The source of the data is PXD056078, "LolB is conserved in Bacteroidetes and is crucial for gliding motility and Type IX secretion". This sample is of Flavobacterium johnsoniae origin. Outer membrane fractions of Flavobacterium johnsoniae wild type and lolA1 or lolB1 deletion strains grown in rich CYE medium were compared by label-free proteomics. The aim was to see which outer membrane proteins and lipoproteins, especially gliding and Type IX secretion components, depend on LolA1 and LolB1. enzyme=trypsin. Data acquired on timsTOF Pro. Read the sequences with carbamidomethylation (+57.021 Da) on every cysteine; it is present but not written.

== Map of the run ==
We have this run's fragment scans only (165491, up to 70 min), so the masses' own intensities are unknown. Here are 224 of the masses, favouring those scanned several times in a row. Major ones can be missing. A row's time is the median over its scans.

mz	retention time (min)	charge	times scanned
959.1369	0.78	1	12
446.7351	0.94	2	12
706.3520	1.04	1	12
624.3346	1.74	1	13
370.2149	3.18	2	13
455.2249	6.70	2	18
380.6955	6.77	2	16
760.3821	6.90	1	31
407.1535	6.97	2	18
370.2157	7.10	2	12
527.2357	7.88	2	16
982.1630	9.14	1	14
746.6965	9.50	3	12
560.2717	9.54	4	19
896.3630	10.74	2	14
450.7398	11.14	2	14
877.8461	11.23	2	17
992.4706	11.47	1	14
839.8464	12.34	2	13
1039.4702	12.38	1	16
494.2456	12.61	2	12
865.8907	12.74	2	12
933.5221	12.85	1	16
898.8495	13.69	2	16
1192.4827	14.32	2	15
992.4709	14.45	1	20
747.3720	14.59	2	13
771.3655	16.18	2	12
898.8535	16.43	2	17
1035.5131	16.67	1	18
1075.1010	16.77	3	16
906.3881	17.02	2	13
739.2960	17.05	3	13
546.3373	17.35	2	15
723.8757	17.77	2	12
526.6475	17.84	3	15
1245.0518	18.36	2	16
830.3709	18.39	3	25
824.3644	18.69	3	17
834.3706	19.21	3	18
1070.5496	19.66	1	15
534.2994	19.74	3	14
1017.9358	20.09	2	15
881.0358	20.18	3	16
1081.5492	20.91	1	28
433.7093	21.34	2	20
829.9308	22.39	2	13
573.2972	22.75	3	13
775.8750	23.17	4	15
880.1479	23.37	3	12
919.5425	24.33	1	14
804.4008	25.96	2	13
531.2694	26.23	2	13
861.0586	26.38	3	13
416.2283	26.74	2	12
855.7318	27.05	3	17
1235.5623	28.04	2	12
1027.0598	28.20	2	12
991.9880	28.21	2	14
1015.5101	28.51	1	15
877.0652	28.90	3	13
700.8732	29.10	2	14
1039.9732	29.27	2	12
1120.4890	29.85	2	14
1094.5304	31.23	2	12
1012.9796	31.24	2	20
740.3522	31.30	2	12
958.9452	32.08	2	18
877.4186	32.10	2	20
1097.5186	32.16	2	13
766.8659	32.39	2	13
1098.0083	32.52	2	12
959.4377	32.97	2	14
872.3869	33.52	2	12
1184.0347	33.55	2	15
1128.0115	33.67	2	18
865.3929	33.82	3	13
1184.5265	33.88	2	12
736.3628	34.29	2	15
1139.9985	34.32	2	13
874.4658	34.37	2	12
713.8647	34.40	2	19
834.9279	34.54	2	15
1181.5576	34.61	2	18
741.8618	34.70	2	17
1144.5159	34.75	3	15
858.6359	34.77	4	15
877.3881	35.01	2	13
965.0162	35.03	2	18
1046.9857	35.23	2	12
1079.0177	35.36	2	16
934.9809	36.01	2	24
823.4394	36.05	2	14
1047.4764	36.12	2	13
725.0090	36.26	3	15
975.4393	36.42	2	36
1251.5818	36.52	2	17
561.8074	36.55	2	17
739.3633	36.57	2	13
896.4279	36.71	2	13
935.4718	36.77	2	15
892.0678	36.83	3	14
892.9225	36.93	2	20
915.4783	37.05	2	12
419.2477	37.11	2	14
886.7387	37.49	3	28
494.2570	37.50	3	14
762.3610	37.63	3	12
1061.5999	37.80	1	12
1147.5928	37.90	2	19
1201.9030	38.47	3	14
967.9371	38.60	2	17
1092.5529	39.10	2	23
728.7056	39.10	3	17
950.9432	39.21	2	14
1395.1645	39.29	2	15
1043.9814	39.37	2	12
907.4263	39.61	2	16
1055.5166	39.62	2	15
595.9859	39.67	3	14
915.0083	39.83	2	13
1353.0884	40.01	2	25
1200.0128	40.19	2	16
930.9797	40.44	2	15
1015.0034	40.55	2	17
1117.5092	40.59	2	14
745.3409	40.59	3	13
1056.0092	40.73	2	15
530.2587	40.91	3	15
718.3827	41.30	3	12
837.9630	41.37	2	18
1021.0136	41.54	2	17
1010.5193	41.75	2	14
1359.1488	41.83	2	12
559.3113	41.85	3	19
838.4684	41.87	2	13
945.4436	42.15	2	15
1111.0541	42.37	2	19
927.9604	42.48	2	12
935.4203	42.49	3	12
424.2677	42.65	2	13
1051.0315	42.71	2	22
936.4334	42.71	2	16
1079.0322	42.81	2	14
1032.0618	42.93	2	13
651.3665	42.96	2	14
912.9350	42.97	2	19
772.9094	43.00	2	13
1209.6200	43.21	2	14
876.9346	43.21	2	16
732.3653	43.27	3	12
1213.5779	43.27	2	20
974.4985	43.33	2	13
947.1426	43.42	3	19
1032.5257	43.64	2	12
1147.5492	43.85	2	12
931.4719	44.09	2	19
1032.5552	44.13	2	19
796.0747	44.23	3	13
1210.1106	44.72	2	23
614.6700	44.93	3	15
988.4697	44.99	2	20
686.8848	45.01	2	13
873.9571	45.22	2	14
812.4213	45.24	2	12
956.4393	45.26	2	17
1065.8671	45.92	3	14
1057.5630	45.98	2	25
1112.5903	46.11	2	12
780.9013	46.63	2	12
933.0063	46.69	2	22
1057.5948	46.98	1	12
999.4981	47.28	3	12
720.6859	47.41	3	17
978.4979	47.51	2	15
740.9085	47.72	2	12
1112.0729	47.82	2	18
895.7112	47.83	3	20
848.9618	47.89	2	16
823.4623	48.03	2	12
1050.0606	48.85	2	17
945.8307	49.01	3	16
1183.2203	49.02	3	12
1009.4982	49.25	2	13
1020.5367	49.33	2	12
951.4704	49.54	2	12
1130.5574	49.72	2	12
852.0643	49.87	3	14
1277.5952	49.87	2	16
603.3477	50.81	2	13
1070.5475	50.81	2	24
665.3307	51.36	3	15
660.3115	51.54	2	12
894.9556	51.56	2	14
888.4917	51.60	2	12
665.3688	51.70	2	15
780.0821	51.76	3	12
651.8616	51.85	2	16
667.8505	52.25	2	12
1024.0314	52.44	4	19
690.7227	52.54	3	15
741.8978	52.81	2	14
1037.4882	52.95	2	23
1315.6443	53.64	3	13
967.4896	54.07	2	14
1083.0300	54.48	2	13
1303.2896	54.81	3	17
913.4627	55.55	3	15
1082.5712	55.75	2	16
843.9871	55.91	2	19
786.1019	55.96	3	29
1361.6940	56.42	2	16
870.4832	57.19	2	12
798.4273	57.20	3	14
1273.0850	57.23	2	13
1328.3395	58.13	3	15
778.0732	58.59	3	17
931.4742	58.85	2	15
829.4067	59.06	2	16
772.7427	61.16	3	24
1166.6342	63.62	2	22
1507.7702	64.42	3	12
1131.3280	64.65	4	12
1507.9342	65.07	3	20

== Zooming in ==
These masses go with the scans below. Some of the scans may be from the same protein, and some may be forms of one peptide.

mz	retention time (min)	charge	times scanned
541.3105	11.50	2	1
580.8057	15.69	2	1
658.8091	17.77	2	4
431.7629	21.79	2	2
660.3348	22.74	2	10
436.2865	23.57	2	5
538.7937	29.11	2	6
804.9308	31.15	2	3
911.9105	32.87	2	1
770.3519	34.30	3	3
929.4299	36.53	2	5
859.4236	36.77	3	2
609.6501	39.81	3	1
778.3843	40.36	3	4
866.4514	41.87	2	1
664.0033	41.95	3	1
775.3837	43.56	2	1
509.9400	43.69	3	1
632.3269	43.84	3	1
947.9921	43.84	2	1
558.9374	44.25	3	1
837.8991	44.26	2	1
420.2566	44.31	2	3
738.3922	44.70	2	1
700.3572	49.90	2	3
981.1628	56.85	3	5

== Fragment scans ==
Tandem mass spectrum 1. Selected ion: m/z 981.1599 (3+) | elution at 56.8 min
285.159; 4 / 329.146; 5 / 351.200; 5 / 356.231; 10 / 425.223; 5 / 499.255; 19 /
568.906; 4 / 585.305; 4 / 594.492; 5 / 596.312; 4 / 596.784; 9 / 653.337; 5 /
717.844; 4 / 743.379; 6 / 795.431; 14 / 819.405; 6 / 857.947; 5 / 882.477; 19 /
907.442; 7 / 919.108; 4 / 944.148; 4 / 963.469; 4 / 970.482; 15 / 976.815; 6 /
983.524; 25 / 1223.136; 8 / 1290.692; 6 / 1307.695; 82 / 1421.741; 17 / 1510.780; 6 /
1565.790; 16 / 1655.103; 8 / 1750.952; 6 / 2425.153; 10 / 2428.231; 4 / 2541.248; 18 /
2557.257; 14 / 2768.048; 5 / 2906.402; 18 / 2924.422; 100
Sequences that fit: none found

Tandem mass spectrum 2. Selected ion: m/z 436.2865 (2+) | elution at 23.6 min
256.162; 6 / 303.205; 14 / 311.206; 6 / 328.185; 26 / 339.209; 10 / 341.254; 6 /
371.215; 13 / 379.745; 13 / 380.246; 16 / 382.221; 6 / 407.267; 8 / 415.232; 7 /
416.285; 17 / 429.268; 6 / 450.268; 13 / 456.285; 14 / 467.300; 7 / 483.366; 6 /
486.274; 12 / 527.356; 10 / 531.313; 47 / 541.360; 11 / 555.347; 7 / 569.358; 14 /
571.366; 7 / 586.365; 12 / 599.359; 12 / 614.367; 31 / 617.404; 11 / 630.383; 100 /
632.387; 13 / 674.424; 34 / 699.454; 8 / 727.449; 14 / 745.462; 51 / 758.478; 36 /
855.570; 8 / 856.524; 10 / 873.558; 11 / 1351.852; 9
Sequences that fit:
  LKVDIVGK	99%
Explained peaks: 303.205 = y3, 328.185 = int(VDI), 341.254 = b3, 379.745 = y7^2+, 416.285 = y4, 456.285 = b4, 531.313 = y5, 569.358 = b5, 630.383 = y6, 758.478 = y7
Likely interfering peptide: KAGPIFLK, charge 2, m/z 437.28; its peaks: 407.267 = y3, 467.300 = b5, 614.367 = b6, 617.404 = y5, 674.424 = y6, 727.449 = b7, 745.462 = y7

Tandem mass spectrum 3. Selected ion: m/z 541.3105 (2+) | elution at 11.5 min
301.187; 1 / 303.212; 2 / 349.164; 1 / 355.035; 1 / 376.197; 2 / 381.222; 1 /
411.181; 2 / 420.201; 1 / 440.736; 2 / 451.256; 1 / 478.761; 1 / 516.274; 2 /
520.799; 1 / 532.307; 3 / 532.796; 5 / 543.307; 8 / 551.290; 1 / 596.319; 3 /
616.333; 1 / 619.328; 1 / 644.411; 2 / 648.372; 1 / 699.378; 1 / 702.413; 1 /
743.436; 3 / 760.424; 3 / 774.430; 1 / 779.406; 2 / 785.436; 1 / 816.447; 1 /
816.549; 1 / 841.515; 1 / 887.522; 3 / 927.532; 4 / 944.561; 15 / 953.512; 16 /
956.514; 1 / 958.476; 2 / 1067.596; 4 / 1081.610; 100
Sequences that fit:
  HGGSVLIDRK	99%
Explained peaks: 303.212 = y2, 420.201 = b5-H2O, 532.307 = parent-H2O^2+, 532.796 = parent-NH3^2+, 551.290 = b6, 644.411 = y5, 779.406 = b8, 887.522 = y8, 927.532 = y9-NH3, 944.561 = y9, 1081.610 = parent

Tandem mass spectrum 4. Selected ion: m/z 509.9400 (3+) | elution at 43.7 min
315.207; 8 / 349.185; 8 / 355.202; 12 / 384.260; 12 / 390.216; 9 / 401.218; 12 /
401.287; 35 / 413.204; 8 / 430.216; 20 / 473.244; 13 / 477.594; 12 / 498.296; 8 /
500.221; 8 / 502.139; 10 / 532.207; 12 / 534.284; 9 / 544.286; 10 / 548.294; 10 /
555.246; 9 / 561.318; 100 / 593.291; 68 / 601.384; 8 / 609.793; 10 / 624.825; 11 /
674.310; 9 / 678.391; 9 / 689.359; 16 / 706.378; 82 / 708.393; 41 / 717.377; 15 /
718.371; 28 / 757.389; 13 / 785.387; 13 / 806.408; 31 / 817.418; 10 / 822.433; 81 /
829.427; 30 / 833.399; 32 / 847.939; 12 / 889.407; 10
Sequences that fit:
  KSVDYLNFCLLR	99%
Explained peaks: 315.207 = b3, 384.260 = y3-NH3, 401.287 = y3, 413.204 = b4-NH3, 544.286 = y4-NH3, 561.318 = y4, 593.291 = b5, 689.359 = b6-NH3, 706.378 = b6, 708.393 = y5, 822.433 = y6

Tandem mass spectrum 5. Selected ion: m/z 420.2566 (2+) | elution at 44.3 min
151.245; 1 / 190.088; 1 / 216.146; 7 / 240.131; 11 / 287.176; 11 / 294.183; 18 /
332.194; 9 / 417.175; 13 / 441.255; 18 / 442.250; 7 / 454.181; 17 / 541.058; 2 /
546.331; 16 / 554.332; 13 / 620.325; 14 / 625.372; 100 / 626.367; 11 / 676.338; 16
Sequences that fit:
  TLALFFK	99%
Explained peaks: 294.183 = y2, 441.255 = y3, 546.331 = b5, 554.332 = y4, 625.372 = y5

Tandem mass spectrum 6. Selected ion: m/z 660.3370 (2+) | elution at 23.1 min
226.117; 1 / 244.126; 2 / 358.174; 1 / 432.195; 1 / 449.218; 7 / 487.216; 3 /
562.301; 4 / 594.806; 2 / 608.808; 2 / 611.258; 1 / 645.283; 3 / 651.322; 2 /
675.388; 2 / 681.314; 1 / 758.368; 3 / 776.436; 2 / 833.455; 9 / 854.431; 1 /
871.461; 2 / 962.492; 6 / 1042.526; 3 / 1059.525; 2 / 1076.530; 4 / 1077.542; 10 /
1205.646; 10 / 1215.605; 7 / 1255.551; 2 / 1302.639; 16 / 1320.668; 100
Sequences that fit:
  DKNEGTLIGNMK	99%
Explained peaks: 226.117 = b2-H2O, 244.126 = b2, 358.174 = b3, 432.195 = y4-NH3, 449.218 = y4, 487.216 = b4, 562.301 = y5, 645.283 = b6, 651.322 = parent-H2O^2+, 675.388 = y6, 758.368 = b7, 776.436 = y7, 833.455 = y8, 854.431 = b8-NH3, 871.461 = b8, 962.492 = y9, 1042.526 = b10, 1059.525 = y10-NH3, 1076.530 = y10

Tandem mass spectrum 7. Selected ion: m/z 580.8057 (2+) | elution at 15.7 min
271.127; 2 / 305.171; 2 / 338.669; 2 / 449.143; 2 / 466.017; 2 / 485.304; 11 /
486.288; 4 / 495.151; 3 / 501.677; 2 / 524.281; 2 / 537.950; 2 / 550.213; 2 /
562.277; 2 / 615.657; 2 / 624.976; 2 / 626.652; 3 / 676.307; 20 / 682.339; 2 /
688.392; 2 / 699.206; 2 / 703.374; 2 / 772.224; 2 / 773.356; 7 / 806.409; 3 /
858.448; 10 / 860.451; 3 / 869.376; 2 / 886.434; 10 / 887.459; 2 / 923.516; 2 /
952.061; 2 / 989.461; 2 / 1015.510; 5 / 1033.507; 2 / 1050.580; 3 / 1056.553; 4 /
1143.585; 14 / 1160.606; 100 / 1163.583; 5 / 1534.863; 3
Sequences that fit:
  RFEQDPIQK	90%
Explained peaks: 485.304 = y4, 676.307 = b5, 773.356 = b6, 858.448 = a7, 886.434 = b7, 1160.606 = parent

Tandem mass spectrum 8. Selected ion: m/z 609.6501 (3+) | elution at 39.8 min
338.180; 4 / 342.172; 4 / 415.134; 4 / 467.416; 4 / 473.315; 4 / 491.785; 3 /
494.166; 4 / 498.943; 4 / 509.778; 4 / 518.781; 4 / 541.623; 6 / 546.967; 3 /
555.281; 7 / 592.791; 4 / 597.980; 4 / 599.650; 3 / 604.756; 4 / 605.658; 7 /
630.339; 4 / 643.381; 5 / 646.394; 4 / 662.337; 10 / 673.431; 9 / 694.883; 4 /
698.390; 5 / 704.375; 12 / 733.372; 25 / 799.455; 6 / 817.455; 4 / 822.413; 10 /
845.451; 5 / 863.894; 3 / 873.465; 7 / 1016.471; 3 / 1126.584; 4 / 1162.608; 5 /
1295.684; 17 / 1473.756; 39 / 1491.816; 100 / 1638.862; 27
Sequences that fit:
  GMFPVGLGNHLTFTAHK	55%
  another sequence or form	45%
Explained peaks: 338.180 = y3-NH3, 704.375 = y6, 799.455 = y7-H2O, 817.455 = y7, 1295.684 = y12, 1491.816 = y14, 1638.862 = y15

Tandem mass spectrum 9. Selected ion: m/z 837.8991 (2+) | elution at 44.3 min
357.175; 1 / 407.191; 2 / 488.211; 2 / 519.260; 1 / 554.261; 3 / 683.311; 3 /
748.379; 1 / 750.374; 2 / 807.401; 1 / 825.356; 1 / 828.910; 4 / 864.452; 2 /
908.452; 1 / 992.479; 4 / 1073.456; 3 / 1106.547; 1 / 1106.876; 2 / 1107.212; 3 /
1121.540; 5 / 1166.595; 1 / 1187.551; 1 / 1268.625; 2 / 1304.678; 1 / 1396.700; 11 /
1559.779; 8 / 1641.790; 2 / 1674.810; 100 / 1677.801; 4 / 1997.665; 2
Sequences that fit:
  DYKFEELMEITEK	99%
Explained peaks: 407.191 = b3, 554.261 = b4, 683.311 = b5, 750.374 = y6, 828.910 = parent-H2O^2+, 992.479 = y8, 1121.540 = y9, 1268.625 = y10, 1396.700 = y11, 1559.779 = y12

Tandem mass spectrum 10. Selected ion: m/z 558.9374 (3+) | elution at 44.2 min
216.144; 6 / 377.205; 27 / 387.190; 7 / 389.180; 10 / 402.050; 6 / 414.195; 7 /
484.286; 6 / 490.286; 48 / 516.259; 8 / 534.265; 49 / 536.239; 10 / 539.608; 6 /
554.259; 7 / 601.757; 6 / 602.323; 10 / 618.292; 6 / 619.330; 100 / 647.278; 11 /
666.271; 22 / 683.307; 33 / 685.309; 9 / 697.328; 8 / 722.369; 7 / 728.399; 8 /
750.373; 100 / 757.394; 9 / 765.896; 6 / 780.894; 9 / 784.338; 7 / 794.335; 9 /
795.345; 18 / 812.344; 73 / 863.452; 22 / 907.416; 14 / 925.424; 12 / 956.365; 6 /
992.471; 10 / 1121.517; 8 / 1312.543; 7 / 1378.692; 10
Same neutral mass as scan 9, in a different charge state and at about the same time. Recurring here: that scan's b4, b5 and y6.
Sequences that fit:
  DYKFEELMEITEK	99%
Explained peaks: 377.205 = y3, 389.180 = b3-H2O, 490.286 = y4, 554.259 = b4, 619.330 = y5, 666.271 = b5-NH3, 683.307 = b5, 750.373 = y6, 794.335 = b6-H2O, 812.344 = b6, 863.452 = y7, 907.416 = b7-H2O, 925.424 = b7, 1378.692 = y11-H2O

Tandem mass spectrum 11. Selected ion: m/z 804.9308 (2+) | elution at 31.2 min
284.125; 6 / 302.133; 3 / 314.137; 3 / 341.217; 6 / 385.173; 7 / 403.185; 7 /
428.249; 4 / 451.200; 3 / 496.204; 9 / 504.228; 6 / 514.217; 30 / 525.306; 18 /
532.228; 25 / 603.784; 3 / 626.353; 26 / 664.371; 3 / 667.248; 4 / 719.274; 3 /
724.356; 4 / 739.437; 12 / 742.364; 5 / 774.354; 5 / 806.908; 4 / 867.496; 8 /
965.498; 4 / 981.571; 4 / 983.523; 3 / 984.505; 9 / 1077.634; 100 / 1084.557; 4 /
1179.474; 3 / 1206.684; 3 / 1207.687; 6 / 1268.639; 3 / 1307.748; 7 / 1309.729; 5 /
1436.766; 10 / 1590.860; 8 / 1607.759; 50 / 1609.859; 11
Sequences that fit:
  ATETEPIQITPSPPK	99%
Explained peaks: 284.125 = b3-H2O, 302.133 = b3, 341.217 = y3, 385.173 = b4-H2O, 403.185 = b4, 428.249 = y4, 504.228 = a5, 514.217 = b5-H2O, 525.306 = y5, 532.228 = b5, 626.353 = y6, 724.356 = b7-H2O, 739.437 = y7, 742.364 = b7, 867.496 = y8, 965.498 = b9-H2O, 1077.634 = y10, 1084.557 = b10, 1206.684 = y11, 1268.639 = b12, 1436.766 = y13

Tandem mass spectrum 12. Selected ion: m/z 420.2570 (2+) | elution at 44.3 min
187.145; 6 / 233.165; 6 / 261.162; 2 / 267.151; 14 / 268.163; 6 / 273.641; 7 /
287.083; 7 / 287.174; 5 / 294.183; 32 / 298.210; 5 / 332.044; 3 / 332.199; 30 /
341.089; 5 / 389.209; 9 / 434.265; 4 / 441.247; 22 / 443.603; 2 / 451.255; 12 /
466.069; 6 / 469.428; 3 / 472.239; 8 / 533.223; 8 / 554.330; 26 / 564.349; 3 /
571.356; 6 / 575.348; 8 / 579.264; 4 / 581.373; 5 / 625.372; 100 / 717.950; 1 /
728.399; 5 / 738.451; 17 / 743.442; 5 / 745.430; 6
The same precursor as scan 5 and at about the same time. Recurring here: scan 5's y2, y3, y4 and y5.
Sequences that fit:
  TLALFFK	99%
Explained peaks: 187.145 = a2, 268.163 = b3-H2O, 294.183 = y2, 298.210 = int(LAL), 441.247 = y3, 554.330 = y4, 625.372 = y5, 738.451 = y6

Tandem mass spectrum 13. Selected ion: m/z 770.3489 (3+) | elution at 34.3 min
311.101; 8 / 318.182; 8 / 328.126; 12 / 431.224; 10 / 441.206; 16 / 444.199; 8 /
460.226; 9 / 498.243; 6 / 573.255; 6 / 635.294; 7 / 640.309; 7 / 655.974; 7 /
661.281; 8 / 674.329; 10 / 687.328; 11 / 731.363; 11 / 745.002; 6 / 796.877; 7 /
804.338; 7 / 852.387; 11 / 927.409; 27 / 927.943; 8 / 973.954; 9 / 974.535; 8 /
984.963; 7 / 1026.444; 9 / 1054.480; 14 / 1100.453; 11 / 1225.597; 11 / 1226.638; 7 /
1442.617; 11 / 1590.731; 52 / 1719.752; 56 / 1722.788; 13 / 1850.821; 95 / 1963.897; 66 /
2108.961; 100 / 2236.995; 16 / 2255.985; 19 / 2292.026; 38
Sequences that fit:
  SNGSIMEMSFNVNSHQEVNGK	90%
Explained peaks: 318.182 = y3, 328.126 = b4-H2O, 441.206 = b5-H2O, 973.954 = y17-NH3^2+, 1054.480 = y19^2+, 1225.597 = y11, 1590.731 = y14, 1719.752 = y15, 1850.821 = y16, 1963.897 = y17

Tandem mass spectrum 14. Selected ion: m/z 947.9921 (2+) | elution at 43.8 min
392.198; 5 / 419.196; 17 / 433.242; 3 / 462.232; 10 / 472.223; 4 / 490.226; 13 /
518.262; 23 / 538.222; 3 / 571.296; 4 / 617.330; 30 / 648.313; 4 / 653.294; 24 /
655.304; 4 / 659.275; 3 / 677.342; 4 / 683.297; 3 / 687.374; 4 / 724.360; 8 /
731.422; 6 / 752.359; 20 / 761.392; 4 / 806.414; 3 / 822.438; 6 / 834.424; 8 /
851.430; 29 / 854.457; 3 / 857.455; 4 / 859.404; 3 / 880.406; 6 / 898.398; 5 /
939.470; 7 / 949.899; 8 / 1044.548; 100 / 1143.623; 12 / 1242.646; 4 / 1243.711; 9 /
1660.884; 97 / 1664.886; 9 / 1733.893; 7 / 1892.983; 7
Sequences that fit:
  YAPSAYVVPVSINNSWK	99%
Explained peaks: 419.196 = b4, 433.242 = int(AYVV), 462.232 = a5, 472.223 = b5-H2O, 490.226 = b5, 518.262 = int(PSAYV), 617.330 = int(PSAYVV), 648.313 = y5, 653.294 = b6, 752.359 = b7, 761.392 = y6, 822.438 = y15-NH3^2+, 851.430 = b8, 857.455 = y16-H2O^2+, 939.470 = parent-NH3^2+, 1044.548 = y9, 1143.623 = y10, 1660.884 = y15

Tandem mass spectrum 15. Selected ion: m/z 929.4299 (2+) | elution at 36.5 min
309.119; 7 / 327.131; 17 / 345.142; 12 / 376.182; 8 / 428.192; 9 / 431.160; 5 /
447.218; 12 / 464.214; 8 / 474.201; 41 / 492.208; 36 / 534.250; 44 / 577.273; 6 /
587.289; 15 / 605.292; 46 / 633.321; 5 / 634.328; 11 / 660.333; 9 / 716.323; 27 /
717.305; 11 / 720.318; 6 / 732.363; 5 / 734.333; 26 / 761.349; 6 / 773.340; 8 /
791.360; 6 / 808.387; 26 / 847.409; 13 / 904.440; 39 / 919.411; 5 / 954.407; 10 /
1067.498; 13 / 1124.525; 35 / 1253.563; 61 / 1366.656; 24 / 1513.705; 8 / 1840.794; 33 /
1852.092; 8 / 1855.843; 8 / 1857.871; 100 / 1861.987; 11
Sequences that fit:
  ENTFIEGYGDVVSANDK	99%
Explained peaks: 327.131 = b3-H2O, 345.142 = b3, 376.182 = y3, 447.218 = y4, 464.214 = a4, 474.201 = b4-H2O, 492.208 = b4, 534.250 = y5, 587.289 = b5-H2O, 605.292 = b5, 633.321 = y6, 716.323 = b6-H2O, 717.305 = b6-NH3, 734.333 = b6, 773.340 = b7-H2O, 791.360 = b7, 847.409 = y8, 904.440 = y9, 954.407 = b8, 1067.498 = y10, 1124.525 = y11, 1253.563 = y12, 1366.656 = y13, 1513.705 = y14

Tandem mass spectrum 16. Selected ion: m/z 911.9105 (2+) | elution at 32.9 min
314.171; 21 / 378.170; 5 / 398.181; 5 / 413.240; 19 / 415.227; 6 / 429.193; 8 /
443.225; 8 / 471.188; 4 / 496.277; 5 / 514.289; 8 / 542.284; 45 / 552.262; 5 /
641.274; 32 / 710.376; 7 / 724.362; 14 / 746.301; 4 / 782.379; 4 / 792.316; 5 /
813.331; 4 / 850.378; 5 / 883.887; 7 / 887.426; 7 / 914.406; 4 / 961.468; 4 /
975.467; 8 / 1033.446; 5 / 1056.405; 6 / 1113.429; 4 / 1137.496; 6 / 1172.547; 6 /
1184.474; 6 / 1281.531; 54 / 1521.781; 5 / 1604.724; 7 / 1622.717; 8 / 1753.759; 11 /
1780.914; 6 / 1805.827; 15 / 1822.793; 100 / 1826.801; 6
Sequences that fit:
  AEIVEPAGDQCYEWR	99%
Explained peaks: 314.171 = b3, 413.240 = b4, 514.289 = a5, 542.284 = b5, 641.274 = y10^2+, 710.376 = b7, 813.331 = y5, 1056.405 = y7, 1113.429 = y8, 1184.474 = y9, 1281.531 = y10, 1604.724 = y13-H2O, 1622.717 = y13

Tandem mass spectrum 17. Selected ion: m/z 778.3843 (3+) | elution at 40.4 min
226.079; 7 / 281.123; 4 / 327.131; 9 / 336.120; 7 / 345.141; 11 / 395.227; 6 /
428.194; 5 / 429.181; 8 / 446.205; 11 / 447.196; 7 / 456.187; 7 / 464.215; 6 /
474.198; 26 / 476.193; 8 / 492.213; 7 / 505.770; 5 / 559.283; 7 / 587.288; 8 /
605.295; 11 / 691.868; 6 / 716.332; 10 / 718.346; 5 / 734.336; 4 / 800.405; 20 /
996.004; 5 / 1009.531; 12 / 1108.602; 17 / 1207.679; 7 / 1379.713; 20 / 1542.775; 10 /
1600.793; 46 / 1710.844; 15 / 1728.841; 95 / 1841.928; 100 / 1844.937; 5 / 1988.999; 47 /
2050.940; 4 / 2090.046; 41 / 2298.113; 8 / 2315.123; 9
Against scan 15, the neutral mass is about 475.29 Da heavier. Shared peaks include that scan's b3, b4, b5 and b6. Moved by the same mass: scan 15's y5 to 1009.531 (y9 here), y6 to 1108.602 (y10 here), y9 to 1379.713 (y13 here), y10 to 1542.775 (y14 here), y12 to 1728.841 (y16 here).
Sequences that fit:
  ENTFIEGYGDVVSANDKVTFK	99%
Explained peaks: 327.131 = b3-H2O, 336.120 = int(YGD), 345.141 = b3, 395.227 = y3, 464.215 = a4, 474.198 = b4-H2O, 492.213 = b4, 587.288 = b5-H2O, 605.295 = b5, 716.332 = b6-H2O, 734.336 = b6, 800.405 = y15^2+, 1009.531 = y9, 1108.602 = y10, 1207.679 = y11, 1379.713 = y13, 1542.775 = y14, 1710.844 = y16-H2O, 1728.841 = y16, 1841.928 = y17, 1988.999 = y18, 2090.046 = y19

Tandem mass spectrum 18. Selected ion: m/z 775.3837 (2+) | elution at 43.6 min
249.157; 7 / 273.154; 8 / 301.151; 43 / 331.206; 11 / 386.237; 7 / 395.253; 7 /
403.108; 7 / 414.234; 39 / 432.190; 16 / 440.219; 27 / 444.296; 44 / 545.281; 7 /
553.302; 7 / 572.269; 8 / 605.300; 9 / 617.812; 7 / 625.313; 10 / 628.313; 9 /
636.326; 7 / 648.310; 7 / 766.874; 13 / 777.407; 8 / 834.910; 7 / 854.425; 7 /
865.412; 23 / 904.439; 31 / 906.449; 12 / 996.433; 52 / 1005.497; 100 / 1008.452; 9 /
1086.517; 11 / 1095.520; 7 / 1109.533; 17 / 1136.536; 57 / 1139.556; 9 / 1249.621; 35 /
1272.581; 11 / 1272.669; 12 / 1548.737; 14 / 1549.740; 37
Sequences that fit:
  SNVIMTCNWLVGR	99%
Explained peaks: 273.154 = a3, 301.151 = b3, 331.206 = y3, 414.234 = b4, 444.296 = y4, 545.281 = b5, 625.313 = y10^2+, 628.313 = b6-H2O, 766.874 = parent-NH3^2+, 904.439 = y7, 1005.497 = y8, 1136.536 = y9, 1249.621 = y10
Likely interfering peptide: IYYLMNDDFINK, charge 2, m/z 774.88; its peaks: 440.219 = b3, 553.302 = b4, 865.412 = y7, 1109.533 = y9

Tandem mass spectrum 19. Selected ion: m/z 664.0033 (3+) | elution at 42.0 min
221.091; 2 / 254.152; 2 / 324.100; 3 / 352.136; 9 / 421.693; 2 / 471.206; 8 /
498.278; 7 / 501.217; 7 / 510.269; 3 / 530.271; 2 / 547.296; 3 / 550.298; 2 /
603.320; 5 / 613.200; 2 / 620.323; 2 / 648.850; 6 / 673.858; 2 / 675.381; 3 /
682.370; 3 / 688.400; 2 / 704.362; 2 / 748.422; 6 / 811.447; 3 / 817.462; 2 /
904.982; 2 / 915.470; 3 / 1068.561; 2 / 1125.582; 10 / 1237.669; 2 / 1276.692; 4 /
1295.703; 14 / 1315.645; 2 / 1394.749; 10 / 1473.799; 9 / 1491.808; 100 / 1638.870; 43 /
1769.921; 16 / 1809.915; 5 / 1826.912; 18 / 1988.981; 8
Sequences that fit:
  YGMFPVGLGNHLTFTAHK	99%
Explained peaks: 221.091 = b2, 254.152 = int(PVG), 352.136 = b3, 603.320 = y5, 704.362 = y6, 817.462 = y7, 904.982 = y17-H2O^2+, 1068.561 = y9, 1125.582 = y10, 1295.703 = y12, 1394.749 = y13, 1473.799 = y14-H2O, 1491.808 = y14, 1638.870 = y15, 1769.921 = y16, 1809.915 = y17-NH3, 1826.912 = y17

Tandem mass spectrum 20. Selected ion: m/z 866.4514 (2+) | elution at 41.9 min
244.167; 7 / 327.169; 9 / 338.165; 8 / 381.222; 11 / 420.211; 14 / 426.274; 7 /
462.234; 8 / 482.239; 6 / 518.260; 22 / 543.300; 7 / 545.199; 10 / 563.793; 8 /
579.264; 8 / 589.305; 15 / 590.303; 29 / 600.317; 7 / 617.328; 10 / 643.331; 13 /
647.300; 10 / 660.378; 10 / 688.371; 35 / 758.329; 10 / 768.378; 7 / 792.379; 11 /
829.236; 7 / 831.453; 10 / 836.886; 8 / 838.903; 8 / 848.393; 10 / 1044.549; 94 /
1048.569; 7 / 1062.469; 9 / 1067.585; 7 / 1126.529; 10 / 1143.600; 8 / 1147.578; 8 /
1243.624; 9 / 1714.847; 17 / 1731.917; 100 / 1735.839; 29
Sequences that fit:
  APSAYVVPVSINNSWK	50%
  another sequence or form	50%
Explained peaks: 327.169 = b4, 563.793 = y10-NH3^2+, 589.305 = b6, 660.378 = a7, 688.371 = b7, 1044.549 = y9, 1143.600 = y10, 1731.917 = parent

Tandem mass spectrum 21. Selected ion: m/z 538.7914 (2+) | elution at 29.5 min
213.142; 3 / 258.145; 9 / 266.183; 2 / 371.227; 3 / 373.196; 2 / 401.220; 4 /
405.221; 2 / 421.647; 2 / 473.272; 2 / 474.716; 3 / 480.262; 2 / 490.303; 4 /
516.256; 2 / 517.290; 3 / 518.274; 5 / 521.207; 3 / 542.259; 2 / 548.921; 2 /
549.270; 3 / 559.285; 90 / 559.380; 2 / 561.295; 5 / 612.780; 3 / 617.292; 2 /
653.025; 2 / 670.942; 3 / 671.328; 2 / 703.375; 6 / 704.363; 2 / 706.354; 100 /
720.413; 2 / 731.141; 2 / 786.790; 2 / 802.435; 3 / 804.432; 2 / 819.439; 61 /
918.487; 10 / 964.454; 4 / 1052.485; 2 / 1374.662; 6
Sequences that fit:
  SAVIFPEGTR	90%
Explained peaks: 258.145 = b3, 371.227 = b4, 401.220 = y7-H2O^2+, 542.259 = y5-NH3, 559.285 = y5, 706.354 = y6, 819.439 = y7

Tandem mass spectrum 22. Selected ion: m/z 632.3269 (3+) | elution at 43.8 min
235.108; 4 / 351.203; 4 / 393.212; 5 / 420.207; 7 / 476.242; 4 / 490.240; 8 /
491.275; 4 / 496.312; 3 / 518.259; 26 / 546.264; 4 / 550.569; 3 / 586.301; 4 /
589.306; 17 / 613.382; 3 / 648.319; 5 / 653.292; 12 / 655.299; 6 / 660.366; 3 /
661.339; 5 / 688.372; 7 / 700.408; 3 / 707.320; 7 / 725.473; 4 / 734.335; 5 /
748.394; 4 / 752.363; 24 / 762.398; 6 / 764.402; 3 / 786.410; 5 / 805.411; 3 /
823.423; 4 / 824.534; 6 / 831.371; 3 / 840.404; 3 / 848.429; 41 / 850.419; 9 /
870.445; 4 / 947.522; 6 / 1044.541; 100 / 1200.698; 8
The same neutral mass as scan 14, in a different charge state and at about the same time. Recurring here: scan 14's b6, b7, y5 and y9.
Sequences that fit:
  YAPSAYVVPVSINNSWK	90%
Explained peaks: 235.108 = b2, 518.259 = int(PSAYV), 648.319 = y5, 653.292 = b6, 752.363 = b7, 848.429 = y7, 1044.541 = y9

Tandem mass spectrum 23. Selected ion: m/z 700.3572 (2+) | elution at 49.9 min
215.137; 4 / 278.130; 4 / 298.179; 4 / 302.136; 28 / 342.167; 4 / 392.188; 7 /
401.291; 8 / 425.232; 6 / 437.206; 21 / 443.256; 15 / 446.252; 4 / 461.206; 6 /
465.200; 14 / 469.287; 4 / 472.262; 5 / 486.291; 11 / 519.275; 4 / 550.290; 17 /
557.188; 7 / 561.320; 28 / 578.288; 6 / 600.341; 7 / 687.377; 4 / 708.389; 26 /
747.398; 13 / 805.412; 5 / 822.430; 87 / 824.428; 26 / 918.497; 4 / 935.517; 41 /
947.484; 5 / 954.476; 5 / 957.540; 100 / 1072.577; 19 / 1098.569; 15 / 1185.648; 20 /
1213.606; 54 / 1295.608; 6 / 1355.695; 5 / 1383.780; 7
Against scan 4, this peptide measures about 128.10 Da lighter. Shared peaks include scan 4's y3, y4, y5 and y6. Moved by the same mass: scan 4's b5 to 465.200 (b4 here), b6 to 578.288 (b5 here).
Sequences that fit:
  SVDYLNFCLLR	99%
Explained peaks: 302.136 = b3, 401.291 = y3, 437.206 = a4, 465.200 = b4, 550.290 = a5, 561.320 = y4, 578.288 = b5, 708.389 = y5, 805.412 = y6-NH3, 822.430 = y6, 918.497 = y7-NH3, 935.517 = y7, 1213.606 = y9

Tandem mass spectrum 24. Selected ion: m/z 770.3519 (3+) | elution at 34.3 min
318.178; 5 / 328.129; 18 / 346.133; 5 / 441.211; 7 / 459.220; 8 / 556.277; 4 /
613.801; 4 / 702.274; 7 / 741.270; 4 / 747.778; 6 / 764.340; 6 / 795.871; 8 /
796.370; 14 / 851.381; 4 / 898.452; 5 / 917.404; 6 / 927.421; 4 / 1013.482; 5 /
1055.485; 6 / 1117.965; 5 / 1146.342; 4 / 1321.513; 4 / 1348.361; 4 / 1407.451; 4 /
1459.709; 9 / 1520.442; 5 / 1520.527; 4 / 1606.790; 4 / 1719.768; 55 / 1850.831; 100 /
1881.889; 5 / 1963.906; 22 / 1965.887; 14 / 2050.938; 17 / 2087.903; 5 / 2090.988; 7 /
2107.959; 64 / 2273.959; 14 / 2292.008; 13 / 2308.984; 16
The same precursor as scan 13 and at about the same time. The peaks in common include scan 13's y3, y15, y16 and y17.
Sequences that fit:
  SNGSIMEMSFNVNSHQEVNGK	99%
Explained peaks: 318.178 = y3, 328.129 = b4-H2O, 346.133 = b4, 441.211 = b5-H2O, 459.220 = b5, 556.277 = y10^2+, 702.274 = b7-NH3, 764.340 = parent-H2O^3+, 795.871 = y14^2+, 796.370 = y14^2+ isotope, 851.381 = y15-H2O^2+, 898.452 = y8, 917.404 = y16-NH3^2+, 1459.709 = y13, 1719.768 = y15, 1850.831 = y16, 1963.906 = y17, 2050.938 = y18, 2087.903 = b19-H2O, 2107.959 = y19

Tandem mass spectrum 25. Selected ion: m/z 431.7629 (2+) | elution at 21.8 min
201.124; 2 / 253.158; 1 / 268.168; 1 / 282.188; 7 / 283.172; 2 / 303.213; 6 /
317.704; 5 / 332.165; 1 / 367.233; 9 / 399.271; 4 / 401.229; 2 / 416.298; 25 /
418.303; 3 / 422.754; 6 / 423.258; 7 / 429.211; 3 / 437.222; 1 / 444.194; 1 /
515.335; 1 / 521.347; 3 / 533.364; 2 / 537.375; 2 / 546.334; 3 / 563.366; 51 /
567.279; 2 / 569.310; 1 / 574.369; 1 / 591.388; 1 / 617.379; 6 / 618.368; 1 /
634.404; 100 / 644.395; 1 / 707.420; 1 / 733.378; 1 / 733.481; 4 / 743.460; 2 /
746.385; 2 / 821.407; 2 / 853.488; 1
Sequences that fit:
  EVAFLKR	99%
Explained peaks: 201.124 = a2, 282.188 = y4^2+, 303.213 = y2, 317.704 = y5^2+, 367.233 = y6^2+, 399.271 = y3-NH3, 416.298 = y3, 422.754 = parent-H2O^2+, 429.211 = b4-H2O, 546.334 = y4-NH3, 563.366 = y4, 617.379 = y5-NH3, 634.404 = y5, 733.481 = y6

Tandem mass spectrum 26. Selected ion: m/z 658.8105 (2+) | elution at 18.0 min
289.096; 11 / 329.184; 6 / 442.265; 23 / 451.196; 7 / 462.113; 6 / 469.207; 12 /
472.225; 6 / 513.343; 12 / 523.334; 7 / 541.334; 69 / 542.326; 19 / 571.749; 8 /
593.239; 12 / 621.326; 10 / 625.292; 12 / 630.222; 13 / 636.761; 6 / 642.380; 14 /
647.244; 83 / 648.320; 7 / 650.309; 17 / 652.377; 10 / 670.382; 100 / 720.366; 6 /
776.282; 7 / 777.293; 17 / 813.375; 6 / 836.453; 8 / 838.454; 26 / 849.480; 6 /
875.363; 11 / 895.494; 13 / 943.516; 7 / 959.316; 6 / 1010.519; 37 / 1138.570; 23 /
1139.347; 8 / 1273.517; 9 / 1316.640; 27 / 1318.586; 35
Sequences that fit:
  KAEIVEPAGDQC	99%
Explained peaks: 289.096 = y2-H2O, 329.184 = b3, 442.265 = b4, 469.207 = int(PAGDQ), 513.343 = a5, 523.334 = b5-H2O, 541.334 = b5, 630.222 = y6-NH3, 642.380 = a6, 647.244 = y6, 650.309 = parent-NH3^2+, 652.377 = b6-H2O, 670.382 = b6, 776.282 = y7, 838.454 = b8, 875.363 = y8, 895.494 = b9, 1010.519 = b10, 1138.570 = b11

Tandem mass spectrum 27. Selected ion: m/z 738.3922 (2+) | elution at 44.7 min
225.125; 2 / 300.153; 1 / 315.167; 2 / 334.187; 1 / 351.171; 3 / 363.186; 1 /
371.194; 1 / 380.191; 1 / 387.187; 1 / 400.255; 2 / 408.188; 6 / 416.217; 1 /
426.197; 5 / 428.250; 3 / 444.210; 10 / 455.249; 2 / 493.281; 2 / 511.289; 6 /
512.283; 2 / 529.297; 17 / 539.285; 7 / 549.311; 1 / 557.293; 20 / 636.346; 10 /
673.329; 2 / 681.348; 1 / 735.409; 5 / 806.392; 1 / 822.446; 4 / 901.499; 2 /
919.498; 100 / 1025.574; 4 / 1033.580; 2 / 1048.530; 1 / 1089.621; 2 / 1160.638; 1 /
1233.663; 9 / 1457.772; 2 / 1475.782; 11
Sequences that fit:
  ELGSGIPSVSFNLR	99%
Explained peaks: 225.125 = b2-H2O, 300.153 = b3, 315.167 = int(LGSG), 371.194 = int(PSVS), 387.187 = b4, 416.217 = a5, 426.197 = b5-H2O, 444.210 = b5, 529.297 = a6, 539.285 = b6-H2O, 549.311 = y4, 557.293 = b6, 636.346 = y5, 735.409 = y6, 822.446 = y7, 901.499 = y8-H2O, 919.498 = y8, 1089.621 = y10, 1233.663 = y12, 1475.782 = parent

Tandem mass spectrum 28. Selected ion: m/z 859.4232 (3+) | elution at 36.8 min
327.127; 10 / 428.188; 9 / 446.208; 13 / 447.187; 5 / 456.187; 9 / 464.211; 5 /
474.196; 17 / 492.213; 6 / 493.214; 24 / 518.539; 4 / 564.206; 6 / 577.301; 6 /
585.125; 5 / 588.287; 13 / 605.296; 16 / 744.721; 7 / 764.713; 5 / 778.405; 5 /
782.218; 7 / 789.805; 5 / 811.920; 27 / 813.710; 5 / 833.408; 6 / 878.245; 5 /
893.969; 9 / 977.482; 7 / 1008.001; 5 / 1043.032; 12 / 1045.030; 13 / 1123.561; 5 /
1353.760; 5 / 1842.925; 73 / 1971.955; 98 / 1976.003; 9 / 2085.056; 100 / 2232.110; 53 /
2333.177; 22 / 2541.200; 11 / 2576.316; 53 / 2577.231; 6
Relative to scan 17, the neutral mass is about 243.12 Da heavier. The peaks in common include scan 17's b4 and b5. Shifted by that mass: scan 17's y16 to 1971.955 (y18 here), y17 to 2085.056 (y19 here), y18 to 2232.110 (y20 here), y19 to 2333.177 (y21 here).
Sequences that fit:
  ENTFIEGYGDVVSANDKVTFKDK	90%
Explained peaks: 327.127 = b3-H2O, 474.196 = b4-H2O, 492.213 = b4, 577.301 = a5, 605.296 = b5, 811.920 = y15^2+, 977.482 = y18-H2O^2+, 1043.032 = y19^2+, 1842.925 = y17, 1971.955 = y18, 2085.056 = y19, 2232.110 = y20, 2333.177 = y21

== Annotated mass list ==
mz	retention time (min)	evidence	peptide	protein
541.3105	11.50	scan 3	HGGSVLIDRK	Phospholipid/glycerol acyltransferase (A5FLB1)
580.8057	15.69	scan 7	RFEQDPIQK	Type VI secretion system contractile sheath protein TssC (A0A1M6UNL6)
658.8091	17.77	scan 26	KAEIVEPAGDQC	Lipoprotein (A0A1M5NY67)
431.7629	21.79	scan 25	EVAFLKR	Lipoprotein (A0A1M5NY67)
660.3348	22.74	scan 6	DKNEGTLIGNMK	Lipoprotein (A0A1M5NY67)
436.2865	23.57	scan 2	LKVDIVGK	Lipoprotein (A0A1M5NY67)
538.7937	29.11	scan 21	SAVIFPEGTR	Phospholipid/glycerol acyltransferase (A5FLB1)
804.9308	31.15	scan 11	ATETEPIQITPSPPK	Lipoprotein (A0A1M5NY67)
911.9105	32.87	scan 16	AEIVEPAGDQCYEWR	Lipoprotein (A0A1M5NY67)
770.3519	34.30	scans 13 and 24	SNGSIMEMSFNVNSHQEVNGK	Lipoprotein (A0A1M5NY67)
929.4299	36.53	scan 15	ENTFIEGYGDVVSANDK	Lipoprotein (A0A1M5NY67)
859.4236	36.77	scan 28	ENTFIEGYGDVVSANDKVTFKDK	Lipoprotein (A0A1M5NY67)
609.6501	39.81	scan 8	GMFPVGLGNHLTFTAHK (uncertain)	Phospholipid/glycerol acyltransferase (A5FLB1), if the peptide is right
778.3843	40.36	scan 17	ENTFIEGYGDVVSANDKVTFK	Lipoprotein (A0A1M5NY67)
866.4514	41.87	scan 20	APSAYVVPVSINNSWK (uncertain)	Phospholipid/glycerol acyltransferase (A5FLB1), if the peptide is right
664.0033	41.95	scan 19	YGMFPVGLGNHLTFTAHK	Phospholipid/glycerol acyltransferase (A5FLB1)
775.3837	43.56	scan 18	SNVIMTCNWLVGR	Type VI secretion system contractile sheath protein TssC (A0A1M6UNL6)
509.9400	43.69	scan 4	KSVDYLNFCLLR	Phospholipid/glycerol acyltransferase (A5FLB1)
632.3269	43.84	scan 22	YAPSAYVVPVSINNSWK	Phospholipid/glycerol acyltransferase (A5FLB1)
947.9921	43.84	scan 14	YAPSAYVVPVSINNSWK	Phospholipid/glycerol acyltransferase (A5FLB1)
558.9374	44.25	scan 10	DYKFEELMEITEK	Phospholipid/glycerol acyltransferase (A5FLB1)
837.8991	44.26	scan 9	DYKFEELMEITEK	Phospholipid/glycerol acyltransferase (A5FLB1)
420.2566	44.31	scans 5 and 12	TLALFFK	Type VI secretion system contractile sheath protein TssC (A0A1M6UNL6)
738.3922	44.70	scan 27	ELGSGIPSVSFNLR	Phospholipid/glycerol acyltransferase (A5FLB1)
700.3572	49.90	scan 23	SVDYLNFCLLR	Phospholipid/glycerol acyltransferase (A5FLB1)
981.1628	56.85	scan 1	not assigned	-

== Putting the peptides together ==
- Scans 2, 6, 11, 13, 15, 16, 17, 24, 25, 26 and 28: 10 peptides of Lipoprotein (SAMN05444388_105166, A0A1M5NY67). These scans cover residues 21-92 and 112-141 of its 160 residues.
- Scans 3, 4, 9, 10, 14, 19, 21, 22, 23 and 27: 8 peptides of Phospholipid/glycerol acyltransferase (Fjoh_0969, A5FLB1). These scans cover residues 42-53, 107-130, 152-161, 181-197, 201-218 and 224-236 of its 248 residues. Scans 8 and 20 may belong here too.
- Scans 5, 7, 12 and 18: 3 peptides of Type VI secretion system contractile sheath protein TssC (SAMN05444388_104317, A0A1M6UNL6). These scans cover residues 131-137, 245-257 and 408-416 of its 456 residues.